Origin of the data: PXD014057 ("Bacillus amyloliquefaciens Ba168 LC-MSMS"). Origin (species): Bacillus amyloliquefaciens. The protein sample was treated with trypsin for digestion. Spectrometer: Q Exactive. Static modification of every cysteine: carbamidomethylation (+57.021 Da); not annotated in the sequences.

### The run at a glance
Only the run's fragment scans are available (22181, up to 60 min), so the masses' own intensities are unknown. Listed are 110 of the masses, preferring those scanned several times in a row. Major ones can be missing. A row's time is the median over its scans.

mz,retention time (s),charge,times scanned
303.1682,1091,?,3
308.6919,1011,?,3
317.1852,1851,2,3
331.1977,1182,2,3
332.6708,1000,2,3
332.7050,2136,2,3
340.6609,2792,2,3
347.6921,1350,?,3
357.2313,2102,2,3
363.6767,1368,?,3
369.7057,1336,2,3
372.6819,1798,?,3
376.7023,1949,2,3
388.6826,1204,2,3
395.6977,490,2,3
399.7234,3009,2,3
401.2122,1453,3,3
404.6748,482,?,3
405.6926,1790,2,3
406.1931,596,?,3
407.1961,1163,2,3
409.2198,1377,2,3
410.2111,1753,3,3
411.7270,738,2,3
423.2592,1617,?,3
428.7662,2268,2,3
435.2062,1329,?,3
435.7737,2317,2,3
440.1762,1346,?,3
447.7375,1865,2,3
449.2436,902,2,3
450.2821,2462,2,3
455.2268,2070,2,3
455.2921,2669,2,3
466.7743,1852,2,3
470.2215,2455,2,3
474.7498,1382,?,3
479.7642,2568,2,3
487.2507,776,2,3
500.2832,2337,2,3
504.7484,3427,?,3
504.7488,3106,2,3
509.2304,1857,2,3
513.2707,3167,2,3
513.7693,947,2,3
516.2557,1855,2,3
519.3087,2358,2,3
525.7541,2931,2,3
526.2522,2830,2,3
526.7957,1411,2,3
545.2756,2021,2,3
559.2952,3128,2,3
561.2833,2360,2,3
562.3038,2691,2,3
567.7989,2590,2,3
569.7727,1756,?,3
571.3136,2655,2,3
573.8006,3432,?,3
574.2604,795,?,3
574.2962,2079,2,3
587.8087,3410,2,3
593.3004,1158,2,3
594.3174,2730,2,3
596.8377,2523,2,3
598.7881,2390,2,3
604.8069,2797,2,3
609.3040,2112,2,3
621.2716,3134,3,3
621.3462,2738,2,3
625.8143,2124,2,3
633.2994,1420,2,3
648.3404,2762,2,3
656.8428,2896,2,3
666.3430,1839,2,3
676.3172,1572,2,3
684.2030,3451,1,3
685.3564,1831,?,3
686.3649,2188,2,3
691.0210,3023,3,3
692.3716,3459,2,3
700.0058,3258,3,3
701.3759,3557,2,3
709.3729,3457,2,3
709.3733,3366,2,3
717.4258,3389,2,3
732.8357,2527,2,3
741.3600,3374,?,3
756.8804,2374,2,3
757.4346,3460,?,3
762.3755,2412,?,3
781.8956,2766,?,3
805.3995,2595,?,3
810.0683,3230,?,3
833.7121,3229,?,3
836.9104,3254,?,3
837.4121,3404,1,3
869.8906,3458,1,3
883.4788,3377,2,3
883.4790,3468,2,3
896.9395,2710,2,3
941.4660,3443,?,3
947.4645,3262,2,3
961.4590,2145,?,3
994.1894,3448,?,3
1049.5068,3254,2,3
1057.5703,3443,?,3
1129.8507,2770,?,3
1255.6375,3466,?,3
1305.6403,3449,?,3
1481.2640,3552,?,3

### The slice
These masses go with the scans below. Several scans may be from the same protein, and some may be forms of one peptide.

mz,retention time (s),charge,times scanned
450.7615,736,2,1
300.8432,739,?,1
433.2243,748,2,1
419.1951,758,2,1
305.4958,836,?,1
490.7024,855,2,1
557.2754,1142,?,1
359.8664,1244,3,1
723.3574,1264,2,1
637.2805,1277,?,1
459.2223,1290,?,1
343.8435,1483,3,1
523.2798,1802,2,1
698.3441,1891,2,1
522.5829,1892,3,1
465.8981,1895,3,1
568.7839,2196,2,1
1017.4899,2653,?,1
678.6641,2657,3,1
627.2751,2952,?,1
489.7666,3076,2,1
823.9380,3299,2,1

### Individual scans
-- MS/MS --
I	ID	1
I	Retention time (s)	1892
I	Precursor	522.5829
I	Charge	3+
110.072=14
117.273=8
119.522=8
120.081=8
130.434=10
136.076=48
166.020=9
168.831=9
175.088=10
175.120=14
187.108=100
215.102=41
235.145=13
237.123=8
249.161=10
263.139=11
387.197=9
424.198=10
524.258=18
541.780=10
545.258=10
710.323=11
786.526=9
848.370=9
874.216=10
Putative IDs:
1) DVVYIEHADHPDR (confidence 99%)
Ions assigned:
110.07 → imm(H)
136.08 → imm(Y)
175.12 → y1
187.11 → a2
215.10 → b2
235.15 → int VY-28
263.14 → int VY
387.20 → y3
424.20 → y7^2
524.26 → y4
545.26 → y9^2
710.32 → y6

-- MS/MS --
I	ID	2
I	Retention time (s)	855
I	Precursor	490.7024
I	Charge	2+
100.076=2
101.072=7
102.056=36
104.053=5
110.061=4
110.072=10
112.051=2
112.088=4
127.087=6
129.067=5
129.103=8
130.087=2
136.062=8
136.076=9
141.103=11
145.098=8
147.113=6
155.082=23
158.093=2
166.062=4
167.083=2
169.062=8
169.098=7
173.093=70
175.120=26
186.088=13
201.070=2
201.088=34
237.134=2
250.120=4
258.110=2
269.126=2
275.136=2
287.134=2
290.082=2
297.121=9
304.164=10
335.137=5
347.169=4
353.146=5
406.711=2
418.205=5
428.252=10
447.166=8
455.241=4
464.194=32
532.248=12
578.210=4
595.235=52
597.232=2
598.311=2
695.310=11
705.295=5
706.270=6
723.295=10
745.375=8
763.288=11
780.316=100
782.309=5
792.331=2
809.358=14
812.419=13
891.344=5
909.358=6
Putative IDs:
1) AEGQMCER (confidence 90%)
Ions assigned:
101.07 → imm(Q)
102.06 → imm(E)
104.05 → imm(M)
112.09 → imm(R-17)
158.09 → y1-17
173.09 → a2
175.12 → y1
186.09 → int GQ
201.09 → b2
258.11 → b3
287.13 → y2-17
290.08 → int CE
304.16 → y2
353.15 → y5-18^2
447.17 → y3-17
464.19 → y3
578.21 → y4-17
595.24 → y4
706.27 → y5-17
723.30 → y5
763.29 → y6-17
780.32 → y6
891.34 → y7-18
909.36 → y7

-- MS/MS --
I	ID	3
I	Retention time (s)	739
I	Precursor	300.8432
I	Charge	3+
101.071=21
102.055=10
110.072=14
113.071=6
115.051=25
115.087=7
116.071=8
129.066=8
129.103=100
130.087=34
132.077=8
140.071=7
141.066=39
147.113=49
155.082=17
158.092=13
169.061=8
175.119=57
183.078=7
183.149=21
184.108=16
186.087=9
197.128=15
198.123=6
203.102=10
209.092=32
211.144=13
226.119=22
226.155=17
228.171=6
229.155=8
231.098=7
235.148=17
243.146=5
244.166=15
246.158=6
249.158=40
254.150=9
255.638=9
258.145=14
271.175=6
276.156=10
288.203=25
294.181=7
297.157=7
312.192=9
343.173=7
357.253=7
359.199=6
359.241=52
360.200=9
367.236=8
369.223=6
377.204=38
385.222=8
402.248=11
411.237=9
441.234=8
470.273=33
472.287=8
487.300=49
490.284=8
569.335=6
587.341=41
Putative IDs:
1) ANKPITEK (confidence 99%)
Ions assigned:
102.06 → imm(E)
129.10 → y1-18
130.09 → y1-17
147.11 → y1
158.09 → a2
169.06 → b2-17
186.09 → b2
254.15 → b5-17^2
258.15 → y2-18
276.16 → y2
294.18 → int PIT-18
297.16 → b3-17
312.19 → int PIT
377.20 → y3
411.24 → b4
441.23 → int PITE
490.28 → y4
569.34 → y5-18
587.34 → y5

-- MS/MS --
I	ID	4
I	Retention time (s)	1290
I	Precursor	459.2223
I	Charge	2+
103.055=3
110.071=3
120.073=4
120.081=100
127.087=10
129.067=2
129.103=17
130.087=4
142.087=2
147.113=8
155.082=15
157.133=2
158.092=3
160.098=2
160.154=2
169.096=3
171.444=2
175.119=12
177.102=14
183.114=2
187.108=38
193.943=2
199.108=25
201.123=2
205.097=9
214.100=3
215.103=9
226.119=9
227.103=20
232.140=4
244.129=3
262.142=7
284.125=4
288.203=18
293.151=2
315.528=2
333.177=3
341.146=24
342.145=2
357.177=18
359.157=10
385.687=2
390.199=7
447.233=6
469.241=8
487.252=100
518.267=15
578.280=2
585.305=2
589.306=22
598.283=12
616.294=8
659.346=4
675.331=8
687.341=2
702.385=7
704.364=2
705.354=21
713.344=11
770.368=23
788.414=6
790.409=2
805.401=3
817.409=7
Putative IDs:
1) FGPEPGADK (confidence 99%)
Ions assigned:
120.08 → imm(F)
127.09 → int GP-28
129.07 → int GA
129.10 → y1-18
130.09 → y1-17
147.11 → y1
155.08 → int GP
177.10 → a2
199.11 → int PE-28
205.10 → b2
226.12 → int PGA
227.10 → int PE
244.13 → y5^2
262.14 → y2
284.13 → int GPE
333.18 → y3
341.15 → int PGAD
357.18 → y7^2
385.69 → y8^2
390.20 → y4
469.24 → y5-18
487.25 → y5
598.28 → y6-18
616.29 → y6
713.34 → y7
770.37 → y8
Apparently also in the isolation window: VDIAAASNR [z=2] - y1 175.12, b2 215.10, y4 447.23, y5 518.27, y6 589.31, y7 702.39

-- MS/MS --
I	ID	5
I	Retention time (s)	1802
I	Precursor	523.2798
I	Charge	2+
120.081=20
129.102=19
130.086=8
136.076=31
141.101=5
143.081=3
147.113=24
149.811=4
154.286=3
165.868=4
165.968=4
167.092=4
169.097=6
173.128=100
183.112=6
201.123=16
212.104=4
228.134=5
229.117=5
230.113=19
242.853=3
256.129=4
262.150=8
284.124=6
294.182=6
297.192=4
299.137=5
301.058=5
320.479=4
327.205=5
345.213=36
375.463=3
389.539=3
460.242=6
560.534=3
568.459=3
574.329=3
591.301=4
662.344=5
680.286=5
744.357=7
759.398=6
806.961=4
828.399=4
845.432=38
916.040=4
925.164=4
Putative IDs:
1) SLGNTIDPTK (confidence 75%)
Ions assigned:
129.10 → y1-18
130.09 → y1-17
147.11 → y1
173.13 → a2
183.11 → b2-18
201.12 → b2
229.12 → int ID
327.21 → y3-18
345.21 → y3
460.24 → y4
845.43 → y8

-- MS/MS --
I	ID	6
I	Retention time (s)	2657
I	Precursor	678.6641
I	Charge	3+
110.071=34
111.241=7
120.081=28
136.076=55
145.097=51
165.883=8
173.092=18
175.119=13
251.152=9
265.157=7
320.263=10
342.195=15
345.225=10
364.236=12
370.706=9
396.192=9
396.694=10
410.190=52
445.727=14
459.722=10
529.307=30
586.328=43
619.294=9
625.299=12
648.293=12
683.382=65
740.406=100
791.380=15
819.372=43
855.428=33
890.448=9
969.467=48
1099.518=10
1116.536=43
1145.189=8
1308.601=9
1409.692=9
Putative IDs:
1) TADSHLGHVFNDGPGPSGLR (confidence 99%)
Ions assigned:
110.07 → imm(H)
120.08 → imm(F)
145.10 → a2
173.09 → b2
175.12 → y1
251.15 → int HL
265.16 → y5^2
342.20 → y7^2
345.23 → y3
370.71 → y8^2
410.19 → b8^2
459.72 → b9^2
529.31 → y5
586.33 → y6
625.30 → b6
683.38 → y7
740.41 → y8
791.38 → a8
819.37 → b8
855.43 → y9
969.47 → y10
1099.52 → y11-17
1116.54 → y11
1409.69 → y14

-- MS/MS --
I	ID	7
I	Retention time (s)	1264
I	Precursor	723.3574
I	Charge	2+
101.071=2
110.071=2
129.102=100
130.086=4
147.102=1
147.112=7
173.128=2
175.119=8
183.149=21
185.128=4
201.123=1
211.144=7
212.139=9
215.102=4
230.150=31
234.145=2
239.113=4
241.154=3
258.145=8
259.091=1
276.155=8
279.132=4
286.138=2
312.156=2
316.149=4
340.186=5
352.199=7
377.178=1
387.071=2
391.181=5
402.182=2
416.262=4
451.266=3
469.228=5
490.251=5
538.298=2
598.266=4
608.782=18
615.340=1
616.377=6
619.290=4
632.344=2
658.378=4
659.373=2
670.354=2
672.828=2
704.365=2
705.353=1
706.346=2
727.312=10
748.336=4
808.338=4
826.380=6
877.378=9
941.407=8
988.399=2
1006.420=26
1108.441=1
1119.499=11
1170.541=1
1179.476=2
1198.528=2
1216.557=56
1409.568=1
Putative IDs:
1) TKPIEEEEVDEK (confidence 99%)
Ions assigned:
129.10 → y1-18
130.09 → y1-17
147.11 → y1
183.15 → int PI-28
211.14 → int PI
212.14 → b2-18
215.10 → int VD
230.15 → b2
258.15 → y2-18
259.09 → int EE
276.16 → y2
340.19 → int PIE
391.18 → y3
469.23 → int PIEE
490.25 → y4
608.78 → y10^2
619.29 → y5
672.83 → y11^2
727.31 → int PIEEEE
748.34 → y6
877.38 → y7
1006.42 → y8
1119.50 → y9
1170.54 → b10
1216.56 → y10

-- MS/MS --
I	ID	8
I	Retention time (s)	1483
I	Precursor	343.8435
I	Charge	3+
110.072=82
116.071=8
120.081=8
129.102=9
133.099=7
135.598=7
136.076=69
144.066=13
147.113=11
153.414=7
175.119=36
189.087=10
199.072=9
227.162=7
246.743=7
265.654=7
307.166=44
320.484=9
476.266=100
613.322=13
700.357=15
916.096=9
Putative IDs:
1) LDTSHGMIR (confidence 99%)
Ions assigned:
110.07 → imm(H)
175.12 → y1
189.09 → int TS
307.17 → y5^2
476.27 → y4
613.32 → y5
700.36 → y6

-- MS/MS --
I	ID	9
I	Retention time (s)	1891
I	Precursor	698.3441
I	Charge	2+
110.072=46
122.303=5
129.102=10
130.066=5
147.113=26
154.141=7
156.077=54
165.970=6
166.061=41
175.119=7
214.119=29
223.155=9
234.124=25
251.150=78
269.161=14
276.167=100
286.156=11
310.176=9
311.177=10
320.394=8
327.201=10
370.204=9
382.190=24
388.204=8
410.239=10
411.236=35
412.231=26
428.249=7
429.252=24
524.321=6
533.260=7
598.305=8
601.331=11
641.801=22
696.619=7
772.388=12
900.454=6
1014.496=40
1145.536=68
Putative IDs:
1) IHMNQGNPIDTR (confidence 99%)
Ions assigned:
110.07 → imm(H)
175.12 → y1
223.16 → a2
251.15 → b2
276.17 → y2
382.19 → b3
601.33 → y5
641.80 → y11^2
772.39 → y7
900.45 → y8
1014.50 → y9
1145.54 → y10

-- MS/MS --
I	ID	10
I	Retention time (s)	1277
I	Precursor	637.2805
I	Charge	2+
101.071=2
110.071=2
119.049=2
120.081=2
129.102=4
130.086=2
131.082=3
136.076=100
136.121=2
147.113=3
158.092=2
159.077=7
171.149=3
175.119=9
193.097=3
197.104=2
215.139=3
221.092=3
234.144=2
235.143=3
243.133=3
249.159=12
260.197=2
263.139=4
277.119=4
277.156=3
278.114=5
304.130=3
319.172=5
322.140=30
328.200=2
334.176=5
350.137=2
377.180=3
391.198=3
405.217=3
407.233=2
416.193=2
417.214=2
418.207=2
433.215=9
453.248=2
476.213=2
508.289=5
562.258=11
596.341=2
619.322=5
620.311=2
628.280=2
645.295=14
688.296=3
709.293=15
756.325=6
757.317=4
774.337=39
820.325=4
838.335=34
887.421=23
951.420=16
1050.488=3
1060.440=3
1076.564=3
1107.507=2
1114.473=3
Putative IDs:
1) TGYIEM[Oxidation]ENGSR selected as M+1 (confidence 90%)
Ions assigned:
131.08 → a2
136.08 → imm(Y)
158.09 → y1-17
159.08 → b2
175.12 → y1
193.10 → int GY-28
215.14 → int IE-28
221.09 → int GY
243.13 → int IE
249.16 → int YI-28
277.16 → int YI
304.13 → b3-18
319.17 → y3
322.14 → b3
334.18 → int GYI
416.19 → y4-17
417.21 → b4-18
433.22 → y4
476.21 → y8^2
562.26 → y5
645.30 → y6-64
709.29 → y6
774.34 → y7-64
820.33 → y7-18
838.34 → y7
887.42 → y8-64
951.42 → y8
1050.49 → y9-64
1107.51 → y10-64
1114.47 → y9

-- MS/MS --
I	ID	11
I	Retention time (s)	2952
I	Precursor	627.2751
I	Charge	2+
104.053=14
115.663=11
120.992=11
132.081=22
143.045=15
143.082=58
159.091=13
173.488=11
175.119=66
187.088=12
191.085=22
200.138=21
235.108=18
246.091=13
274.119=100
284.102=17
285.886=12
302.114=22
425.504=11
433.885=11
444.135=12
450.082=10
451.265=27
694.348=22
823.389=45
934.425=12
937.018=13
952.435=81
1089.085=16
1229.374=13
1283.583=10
Putative IDs:
1) DWEEQDIYR (confidence 99%)
Ions assigned:
159.09 → imm(W)
175.12 → y1
274.12 → a2
284.10 → b2-18
302.11 → b2
451.27 → y3
694.35 → y5
823.39 → y6
934.43 → y7-18
952.44 → y7

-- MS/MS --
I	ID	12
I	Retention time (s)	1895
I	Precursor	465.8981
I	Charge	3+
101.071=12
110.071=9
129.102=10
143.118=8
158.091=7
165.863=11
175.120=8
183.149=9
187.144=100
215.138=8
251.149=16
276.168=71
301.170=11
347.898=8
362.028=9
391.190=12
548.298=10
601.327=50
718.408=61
Same neutral mass as scan 9, at another charge and at about the same time. Recurring here: scan 9's b2, y1, y2 and y5.
Putative IDs:
1) IHMNQGNPIDTR (confidence 90%)
Ions assigned:
101.07 → imm(Q)
110.07 → imm(H)
158.09 → y1-17
175.12 → y1
251.15 → b2
276.17 → y2
301.17 → y5^2
391.19 → y3
601.33 → y5

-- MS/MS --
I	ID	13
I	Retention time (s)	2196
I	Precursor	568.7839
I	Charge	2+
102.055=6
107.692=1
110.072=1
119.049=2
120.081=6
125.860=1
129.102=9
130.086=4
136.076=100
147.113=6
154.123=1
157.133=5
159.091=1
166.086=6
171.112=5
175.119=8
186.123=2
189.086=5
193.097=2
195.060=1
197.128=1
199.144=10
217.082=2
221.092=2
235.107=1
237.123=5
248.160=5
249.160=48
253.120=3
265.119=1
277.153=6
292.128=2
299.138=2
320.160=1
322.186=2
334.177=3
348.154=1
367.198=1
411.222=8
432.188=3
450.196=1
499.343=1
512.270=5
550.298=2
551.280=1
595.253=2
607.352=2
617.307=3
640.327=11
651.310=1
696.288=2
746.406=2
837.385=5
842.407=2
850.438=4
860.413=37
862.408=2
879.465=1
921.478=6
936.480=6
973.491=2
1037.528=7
Putative IDs:
1) YIGYAGTYTK (confidence 99%)
Ions assigned:
129.10 → y1-18
130.09 → y1-17
136.08 → imm(Y)
147.11 → y1
171.11 → int IG
193.10 → int GY-28
221.09 → int GY
235.11 → int YA
237.12 → int TY-28
248.16 → y2
249.16 → a2
265.12 → int TY
277.15 → b2
292.13 → int GYA
334.18 → b3
411.22 → y3
512.27 → y4
551.28 → y5-18
640.33 → y6
842.41 → y8-18
860.41 → y8
973.49 → y9

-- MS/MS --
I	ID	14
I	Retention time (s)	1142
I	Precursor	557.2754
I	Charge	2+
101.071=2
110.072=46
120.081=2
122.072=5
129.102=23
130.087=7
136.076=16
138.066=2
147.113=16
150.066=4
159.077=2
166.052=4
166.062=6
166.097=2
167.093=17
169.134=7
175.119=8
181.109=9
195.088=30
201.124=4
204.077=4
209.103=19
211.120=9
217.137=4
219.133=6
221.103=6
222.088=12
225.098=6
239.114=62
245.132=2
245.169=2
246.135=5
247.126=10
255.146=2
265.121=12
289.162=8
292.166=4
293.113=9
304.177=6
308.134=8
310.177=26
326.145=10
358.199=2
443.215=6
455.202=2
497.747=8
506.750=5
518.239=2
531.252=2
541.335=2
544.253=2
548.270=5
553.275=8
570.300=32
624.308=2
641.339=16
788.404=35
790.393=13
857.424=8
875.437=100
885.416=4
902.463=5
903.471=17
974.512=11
Putative IDs:
1) THSFAPGSGPR (confidence 99%)
Ions assigned:
110.07 → imm(H)
120.08 → imm(F)
175.12 → y1
211.12 → a2
221.10 → b2-18
225.10 → int HS
239.11 → b2
255.15 → y2-17
308.13 → b3-18
326.15 → b3
455.20 → b4-18
497.75 → y10-18^2
506.75 → y10^2
544.25 → b5
548.27 → precursor-18^2
553.28 → y6-17
570.30 → y6
624.31 → y7-17
641.34 → y7
788.40 → y8
857.42 → y9-18
875.44 → y9

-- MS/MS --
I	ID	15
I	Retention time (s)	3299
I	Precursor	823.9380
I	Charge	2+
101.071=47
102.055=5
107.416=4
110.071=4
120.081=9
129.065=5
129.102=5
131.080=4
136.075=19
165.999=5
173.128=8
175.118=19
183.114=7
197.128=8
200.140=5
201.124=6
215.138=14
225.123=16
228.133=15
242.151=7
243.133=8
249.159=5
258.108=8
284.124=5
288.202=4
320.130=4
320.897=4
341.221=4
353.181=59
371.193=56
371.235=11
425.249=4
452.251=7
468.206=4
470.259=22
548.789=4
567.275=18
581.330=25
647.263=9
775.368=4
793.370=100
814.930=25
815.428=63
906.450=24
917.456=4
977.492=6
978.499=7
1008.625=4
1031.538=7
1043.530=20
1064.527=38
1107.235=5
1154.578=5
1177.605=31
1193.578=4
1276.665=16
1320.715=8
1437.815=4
Putative IDs:
1) ELQVISALPEGFTDK (confidence 99%)
Ions assigned:
101.07 → imm(Q)
102.06 → a1
120.08 → imm(F)
129.10 → y1-18
173.13 → int IS-28
183.11 → int IS-18
200.14 → int QV-28
201.12 → int IS
215.14 → a2
225.12 → b2-18
228.13 → int QV
242.15 → int LQ
243.13 → b2
284.12 → int PEG
353.18 → b3-18
371.19 → b3
452.25 → b4-18
470.26 → b4
567.28 → y5
647.26 → int PEGFTD
793.37 → y7
814.93 → precursor-18^2
906.45 → y8
977.49 → y9
978.50 → y9 iso1
1064.53 → y10
1177.61 → y11
1276.67 → y12

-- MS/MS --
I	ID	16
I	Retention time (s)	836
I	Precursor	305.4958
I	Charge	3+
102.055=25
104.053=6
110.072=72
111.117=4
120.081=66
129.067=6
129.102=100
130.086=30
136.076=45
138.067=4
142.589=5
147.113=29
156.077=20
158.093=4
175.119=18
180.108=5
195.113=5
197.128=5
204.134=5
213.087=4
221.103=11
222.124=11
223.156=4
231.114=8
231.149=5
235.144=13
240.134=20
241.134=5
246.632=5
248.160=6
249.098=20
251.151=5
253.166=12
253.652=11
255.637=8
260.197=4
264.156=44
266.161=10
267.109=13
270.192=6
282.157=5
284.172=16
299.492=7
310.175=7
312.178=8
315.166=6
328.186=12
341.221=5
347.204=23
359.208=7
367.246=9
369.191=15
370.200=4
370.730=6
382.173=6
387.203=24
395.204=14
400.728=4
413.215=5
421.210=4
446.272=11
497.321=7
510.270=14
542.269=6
Putative IDs:
1) EKFPEHK (confidence 98%)
Ions assigned:
102.06 → a1
110.07 → imm(H)
120.08 → imm(F)
129.10 → y1-18
130.09 → y1-17
142.59 → y2^2
147.11 → y1
240.13 → b2-18
246.63 → y4-18^2
255.64 → y4^2
266.16 → y2-18
284.17 → y2
299.49 → precursor-18^3
387.20 → b3-18
395.20 → y3-18
413.22 → y3
510.27 → y4

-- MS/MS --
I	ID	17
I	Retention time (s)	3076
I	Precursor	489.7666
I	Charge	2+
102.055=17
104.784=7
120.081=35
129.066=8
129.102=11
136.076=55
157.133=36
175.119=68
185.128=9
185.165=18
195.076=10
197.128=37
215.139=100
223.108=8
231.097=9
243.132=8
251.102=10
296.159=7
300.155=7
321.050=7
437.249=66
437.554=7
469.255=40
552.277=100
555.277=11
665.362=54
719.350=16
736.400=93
Putative IDs:
1) ELALDYVR (confidence 99%)
Ions assigned:
102.06 → a1
136.08 → imm(Y)
157.13 → int LA-28
175.12 → y1
185.13 → int LA
215.14 → a2
243.13 → b2
296.16 → b3-18
300.16 → int ALD
437.25 → y3
552.28 → y4
665.36 → y5
736.40 → y6

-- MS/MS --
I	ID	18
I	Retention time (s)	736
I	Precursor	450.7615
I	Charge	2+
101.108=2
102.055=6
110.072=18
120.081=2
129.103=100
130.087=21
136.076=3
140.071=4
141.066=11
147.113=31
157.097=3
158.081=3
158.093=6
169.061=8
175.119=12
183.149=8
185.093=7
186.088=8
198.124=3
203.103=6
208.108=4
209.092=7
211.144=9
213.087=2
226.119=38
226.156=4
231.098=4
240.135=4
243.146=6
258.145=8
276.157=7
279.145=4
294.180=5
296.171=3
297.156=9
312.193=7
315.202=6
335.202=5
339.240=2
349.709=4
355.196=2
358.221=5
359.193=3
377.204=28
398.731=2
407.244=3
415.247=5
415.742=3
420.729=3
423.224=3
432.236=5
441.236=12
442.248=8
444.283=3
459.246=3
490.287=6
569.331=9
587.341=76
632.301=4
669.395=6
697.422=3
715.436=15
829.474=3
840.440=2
The same neutral mass as scan 3, in a different charge state and at about the same time. The peaks in common include scan 3's b2, y1, y2, y3, y4 and y5.
Putative IDs:
1) ANKPITEK (confidence 99%)
Ions assigned:
101.11 → imm(K)
102.06 → imm(E)
129.10 → y1-18
130.09 → y1-17
147.11 → y1
158.09 → a2
169.06 → b2-17
183.15 → int PI-28
186.09 → b2
203.10 → int TE-28
211.14 → int PI
213.09 → int TE-18
226.16 → int KP
231.10 → int TE
243.15 → int NK
258.15 → y2-18
276.16 → y2
294.18 → int PIT-18
296.17 → b3-18
297.16 → b3-17
312.19 → int PIT
339.24 → int KPI
349.71 → y6-17^2
358.22 → y6^2
359.19 → y3-18
377.20 → y3
415.25 → y7^2
441.24 → int PITE
442.25 → precursor-17^2
490.29 → y4
569.33 → y5-18
587.34 → y5
697.42 → y6-18
715.44 → y6
829.47 → y7

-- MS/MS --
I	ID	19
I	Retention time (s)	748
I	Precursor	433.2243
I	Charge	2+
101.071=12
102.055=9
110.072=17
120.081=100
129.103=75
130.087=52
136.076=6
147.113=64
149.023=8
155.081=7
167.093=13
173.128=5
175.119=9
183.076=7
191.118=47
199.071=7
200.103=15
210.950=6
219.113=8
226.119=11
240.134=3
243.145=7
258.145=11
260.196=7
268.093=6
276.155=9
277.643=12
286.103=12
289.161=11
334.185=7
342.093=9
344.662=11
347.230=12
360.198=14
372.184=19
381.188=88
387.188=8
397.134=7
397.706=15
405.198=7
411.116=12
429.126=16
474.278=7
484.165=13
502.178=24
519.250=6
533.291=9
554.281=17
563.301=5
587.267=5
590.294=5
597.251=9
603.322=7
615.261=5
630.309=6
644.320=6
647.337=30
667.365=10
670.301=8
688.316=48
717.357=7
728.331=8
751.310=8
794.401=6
Putative IDs:
1) AFNKEEK (confidence 99%)
Ions assigned:
102.06 → imm(E)
120.08 → imm(F)
129.10 → y1-18
130.09 → y1-17
147.11 → y1
191.12 → a2
219.11 → b2
258.15 → y2-18
276.16 → y2
387.19 → y3-18
397.71 → y6^2
405.20 → y3
533.29 → y4
590.29 → b5
630.31 → y5-17
647.34 → y5
794.40 → y6

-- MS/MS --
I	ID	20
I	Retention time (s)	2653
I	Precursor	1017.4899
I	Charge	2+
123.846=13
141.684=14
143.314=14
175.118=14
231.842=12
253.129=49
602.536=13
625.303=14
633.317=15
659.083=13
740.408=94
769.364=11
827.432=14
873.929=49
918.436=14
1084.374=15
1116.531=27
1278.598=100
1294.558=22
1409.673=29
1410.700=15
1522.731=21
Same neutral mass as scan 6, in a different charge state and at about the same time. Shared peaks include that scan's b6, y1, y8, y11 and y14.
Putative IDs:
1) TADSHLGHVFNDGPGPSGLR (confidence 90%)
Ions assigned:
175.12 → y1
625.30 → b6
740.41 → y8
873.93 → y17^2
918.44 → b9
1116.53 → y11
1294.56 → b12
1409.67 → y14

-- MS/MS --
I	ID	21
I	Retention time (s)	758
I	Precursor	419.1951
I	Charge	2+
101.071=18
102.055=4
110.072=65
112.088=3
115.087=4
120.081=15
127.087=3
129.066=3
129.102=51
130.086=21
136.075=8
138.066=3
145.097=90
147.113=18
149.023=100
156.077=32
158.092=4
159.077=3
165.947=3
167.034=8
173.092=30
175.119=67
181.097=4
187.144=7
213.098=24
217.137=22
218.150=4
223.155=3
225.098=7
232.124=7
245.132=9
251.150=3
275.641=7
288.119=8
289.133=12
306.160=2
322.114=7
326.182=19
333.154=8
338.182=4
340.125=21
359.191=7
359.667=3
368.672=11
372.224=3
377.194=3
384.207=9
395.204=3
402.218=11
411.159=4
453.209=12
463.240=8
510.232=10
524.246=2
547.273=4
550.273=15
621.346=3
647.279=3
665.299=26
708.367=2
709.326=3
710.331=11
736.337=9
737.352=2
Putative IDs:
1) TADSHLGH (confidence 99%)
Ions assigned:
110.07 → imm(H)
138.07 → y1-18
145.10 → a2
156.08 → y1
173.09 → b2
213.10 → y2
223.16 → int HL-28
225.10 → int SH
232.12 → y4^2
251.15 → int HL
275.64 → y5^2
288.12 → b3
322.11 → int DSH-18
326.18 → y3
333.15 → y6^2
338.18 → int SHL
340.13 → int DSH
359.67 → y7-18^2
368.67 → y7^2
395.20 → int SHLG
411.16 → int ADSH
453.21 → int DSHL
463.24 → y4
550.27 → y5
665.30 → y6
736.34 → y7

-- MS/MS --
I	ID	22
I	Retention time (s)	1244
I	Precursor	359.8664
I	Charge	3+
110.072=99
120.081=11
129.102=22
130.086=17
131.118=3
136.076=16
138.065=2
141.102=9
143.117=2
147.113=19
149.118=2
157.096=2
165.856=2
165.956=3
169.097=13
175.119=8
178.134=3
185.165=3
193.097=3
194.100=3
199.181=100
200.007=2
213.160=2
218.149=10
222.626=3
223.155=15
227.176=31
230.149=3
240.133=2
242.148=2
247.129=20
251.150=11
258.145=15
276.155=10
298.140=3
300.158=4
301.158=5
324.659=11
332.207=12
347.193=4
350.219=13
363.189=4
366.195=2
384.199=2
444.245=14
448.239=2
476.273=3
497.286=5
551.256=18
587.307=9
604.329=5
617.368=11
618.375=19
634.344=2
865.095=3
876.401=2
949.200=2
Putative IDs:
1) HIVFHPAEK (confidence 99%)
Ions assigned:
110.07 → imm(H)
120.08 → imm(F)
129.10 → y1-18
130.09 → y1-17
141.10 → int PA-28
147.11 → y1
169.10 → int PA
185.17 → int IV-28
213.16 → int IV
222.63 → y4^2
223.16 → a2
251.15 → b2
258.15 → y2-18
276.16 → y2
298.14 → int PAE
332.21 → b3-18
347.19 → y3
350.22 → b3
444.25 → y4
497.29 → b4
634.34 → b5

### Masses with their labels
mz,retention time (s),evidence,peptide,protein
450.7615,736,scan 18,ANKPITEK,ileS
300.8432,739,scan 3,ANKPITEK,ileS
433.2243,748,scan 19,AFNKEEK,msrB
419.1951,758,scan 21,TADSHLGH,msrB
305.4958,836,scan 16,EKFPEHK,Uncharacterized protein (A0AAP3YDZ2)
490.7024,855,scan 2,AEGQMCER,ileS
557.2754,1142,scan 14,THSFAPGSGPR,6-phosphogluconolactonase (A0AAP7N982)
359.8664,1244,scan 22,HIVFHPAEK,6-phosphogluconolactonase (A0AAP7N982)
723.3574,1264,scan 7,TKPIEEEEVDEK,msrB
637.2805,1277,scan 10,TGYIEM[Oxidation]ENGSR selected as M+1,Peptidyl-prolyl cis-trans isomerase (A0A9Q3QJE4)
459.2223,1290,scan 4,FGPEPGADK,YukJ family protein (A0AAP3YI70)
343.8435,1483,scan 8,LDTSHGMIR,msrB
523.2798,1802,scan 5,SLGNTIDPTK (uncertain),"ileS, if the peptide is right"
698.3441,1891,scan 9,IHMNQGNPIDTR,YukJ family protein (A0AAP3YI70)
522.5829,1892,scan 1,DVVYIEHADHPDR,ileS
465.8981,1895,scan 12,IHMNQGNPIDTR,YukJ family protein (A0AAP3YI70)
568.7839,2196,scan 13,YIGYAGTYTK,6-phosphogluconolactonase (A0AAP7N982)
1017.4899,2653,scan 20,TADSHLGHVFNDGPGPSGLR,msrB
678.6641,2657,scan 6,TADSHLGHVFNDGPGPSGLR,msrB
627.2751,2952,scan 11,DWEEQDIYR,ileS
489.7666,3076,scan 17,ELALDYVR,YukJ family protein (A0AAP3YI70)
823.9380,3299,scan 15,ELQVISALPEGFTDK,6-phosphogluconolactonase (A0AAP7N982)

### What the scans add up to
- Scans 1, 2, 3, 11 and 18: 4 peptides of Isoleucine--tRNA ligase (ileS, A0AAP7TCD8). These scans cover residues 30-38, 369-376, 725-737 and 883-890 of its 921 residues. Scan 5 may belong here too.
- Scans 4, 9, 12 and 17: 3 peptides of YukJ family protein (PV946_18200, A0AAP3YI70). These scans cover residues 86-93, 141-149 and 162-173 of its 225 residues.
- Scans 6, 7, 8, 19, 20 and 21: 5 peptides of Peptide methionine sulfoxide reductase MsrB (msrB, A0A9Q3LFU5). These scans cover residues 2-8, 68-88 and 95-114 of its 144 residues.
- Scans 13, 14, 15 and 22: 4 peptides of 6-phosphogluconolactonase (BKP66_02925, A0AAP7N982). These scans cover residues 4-13, 185-204 and 230-244 of its 349 residues.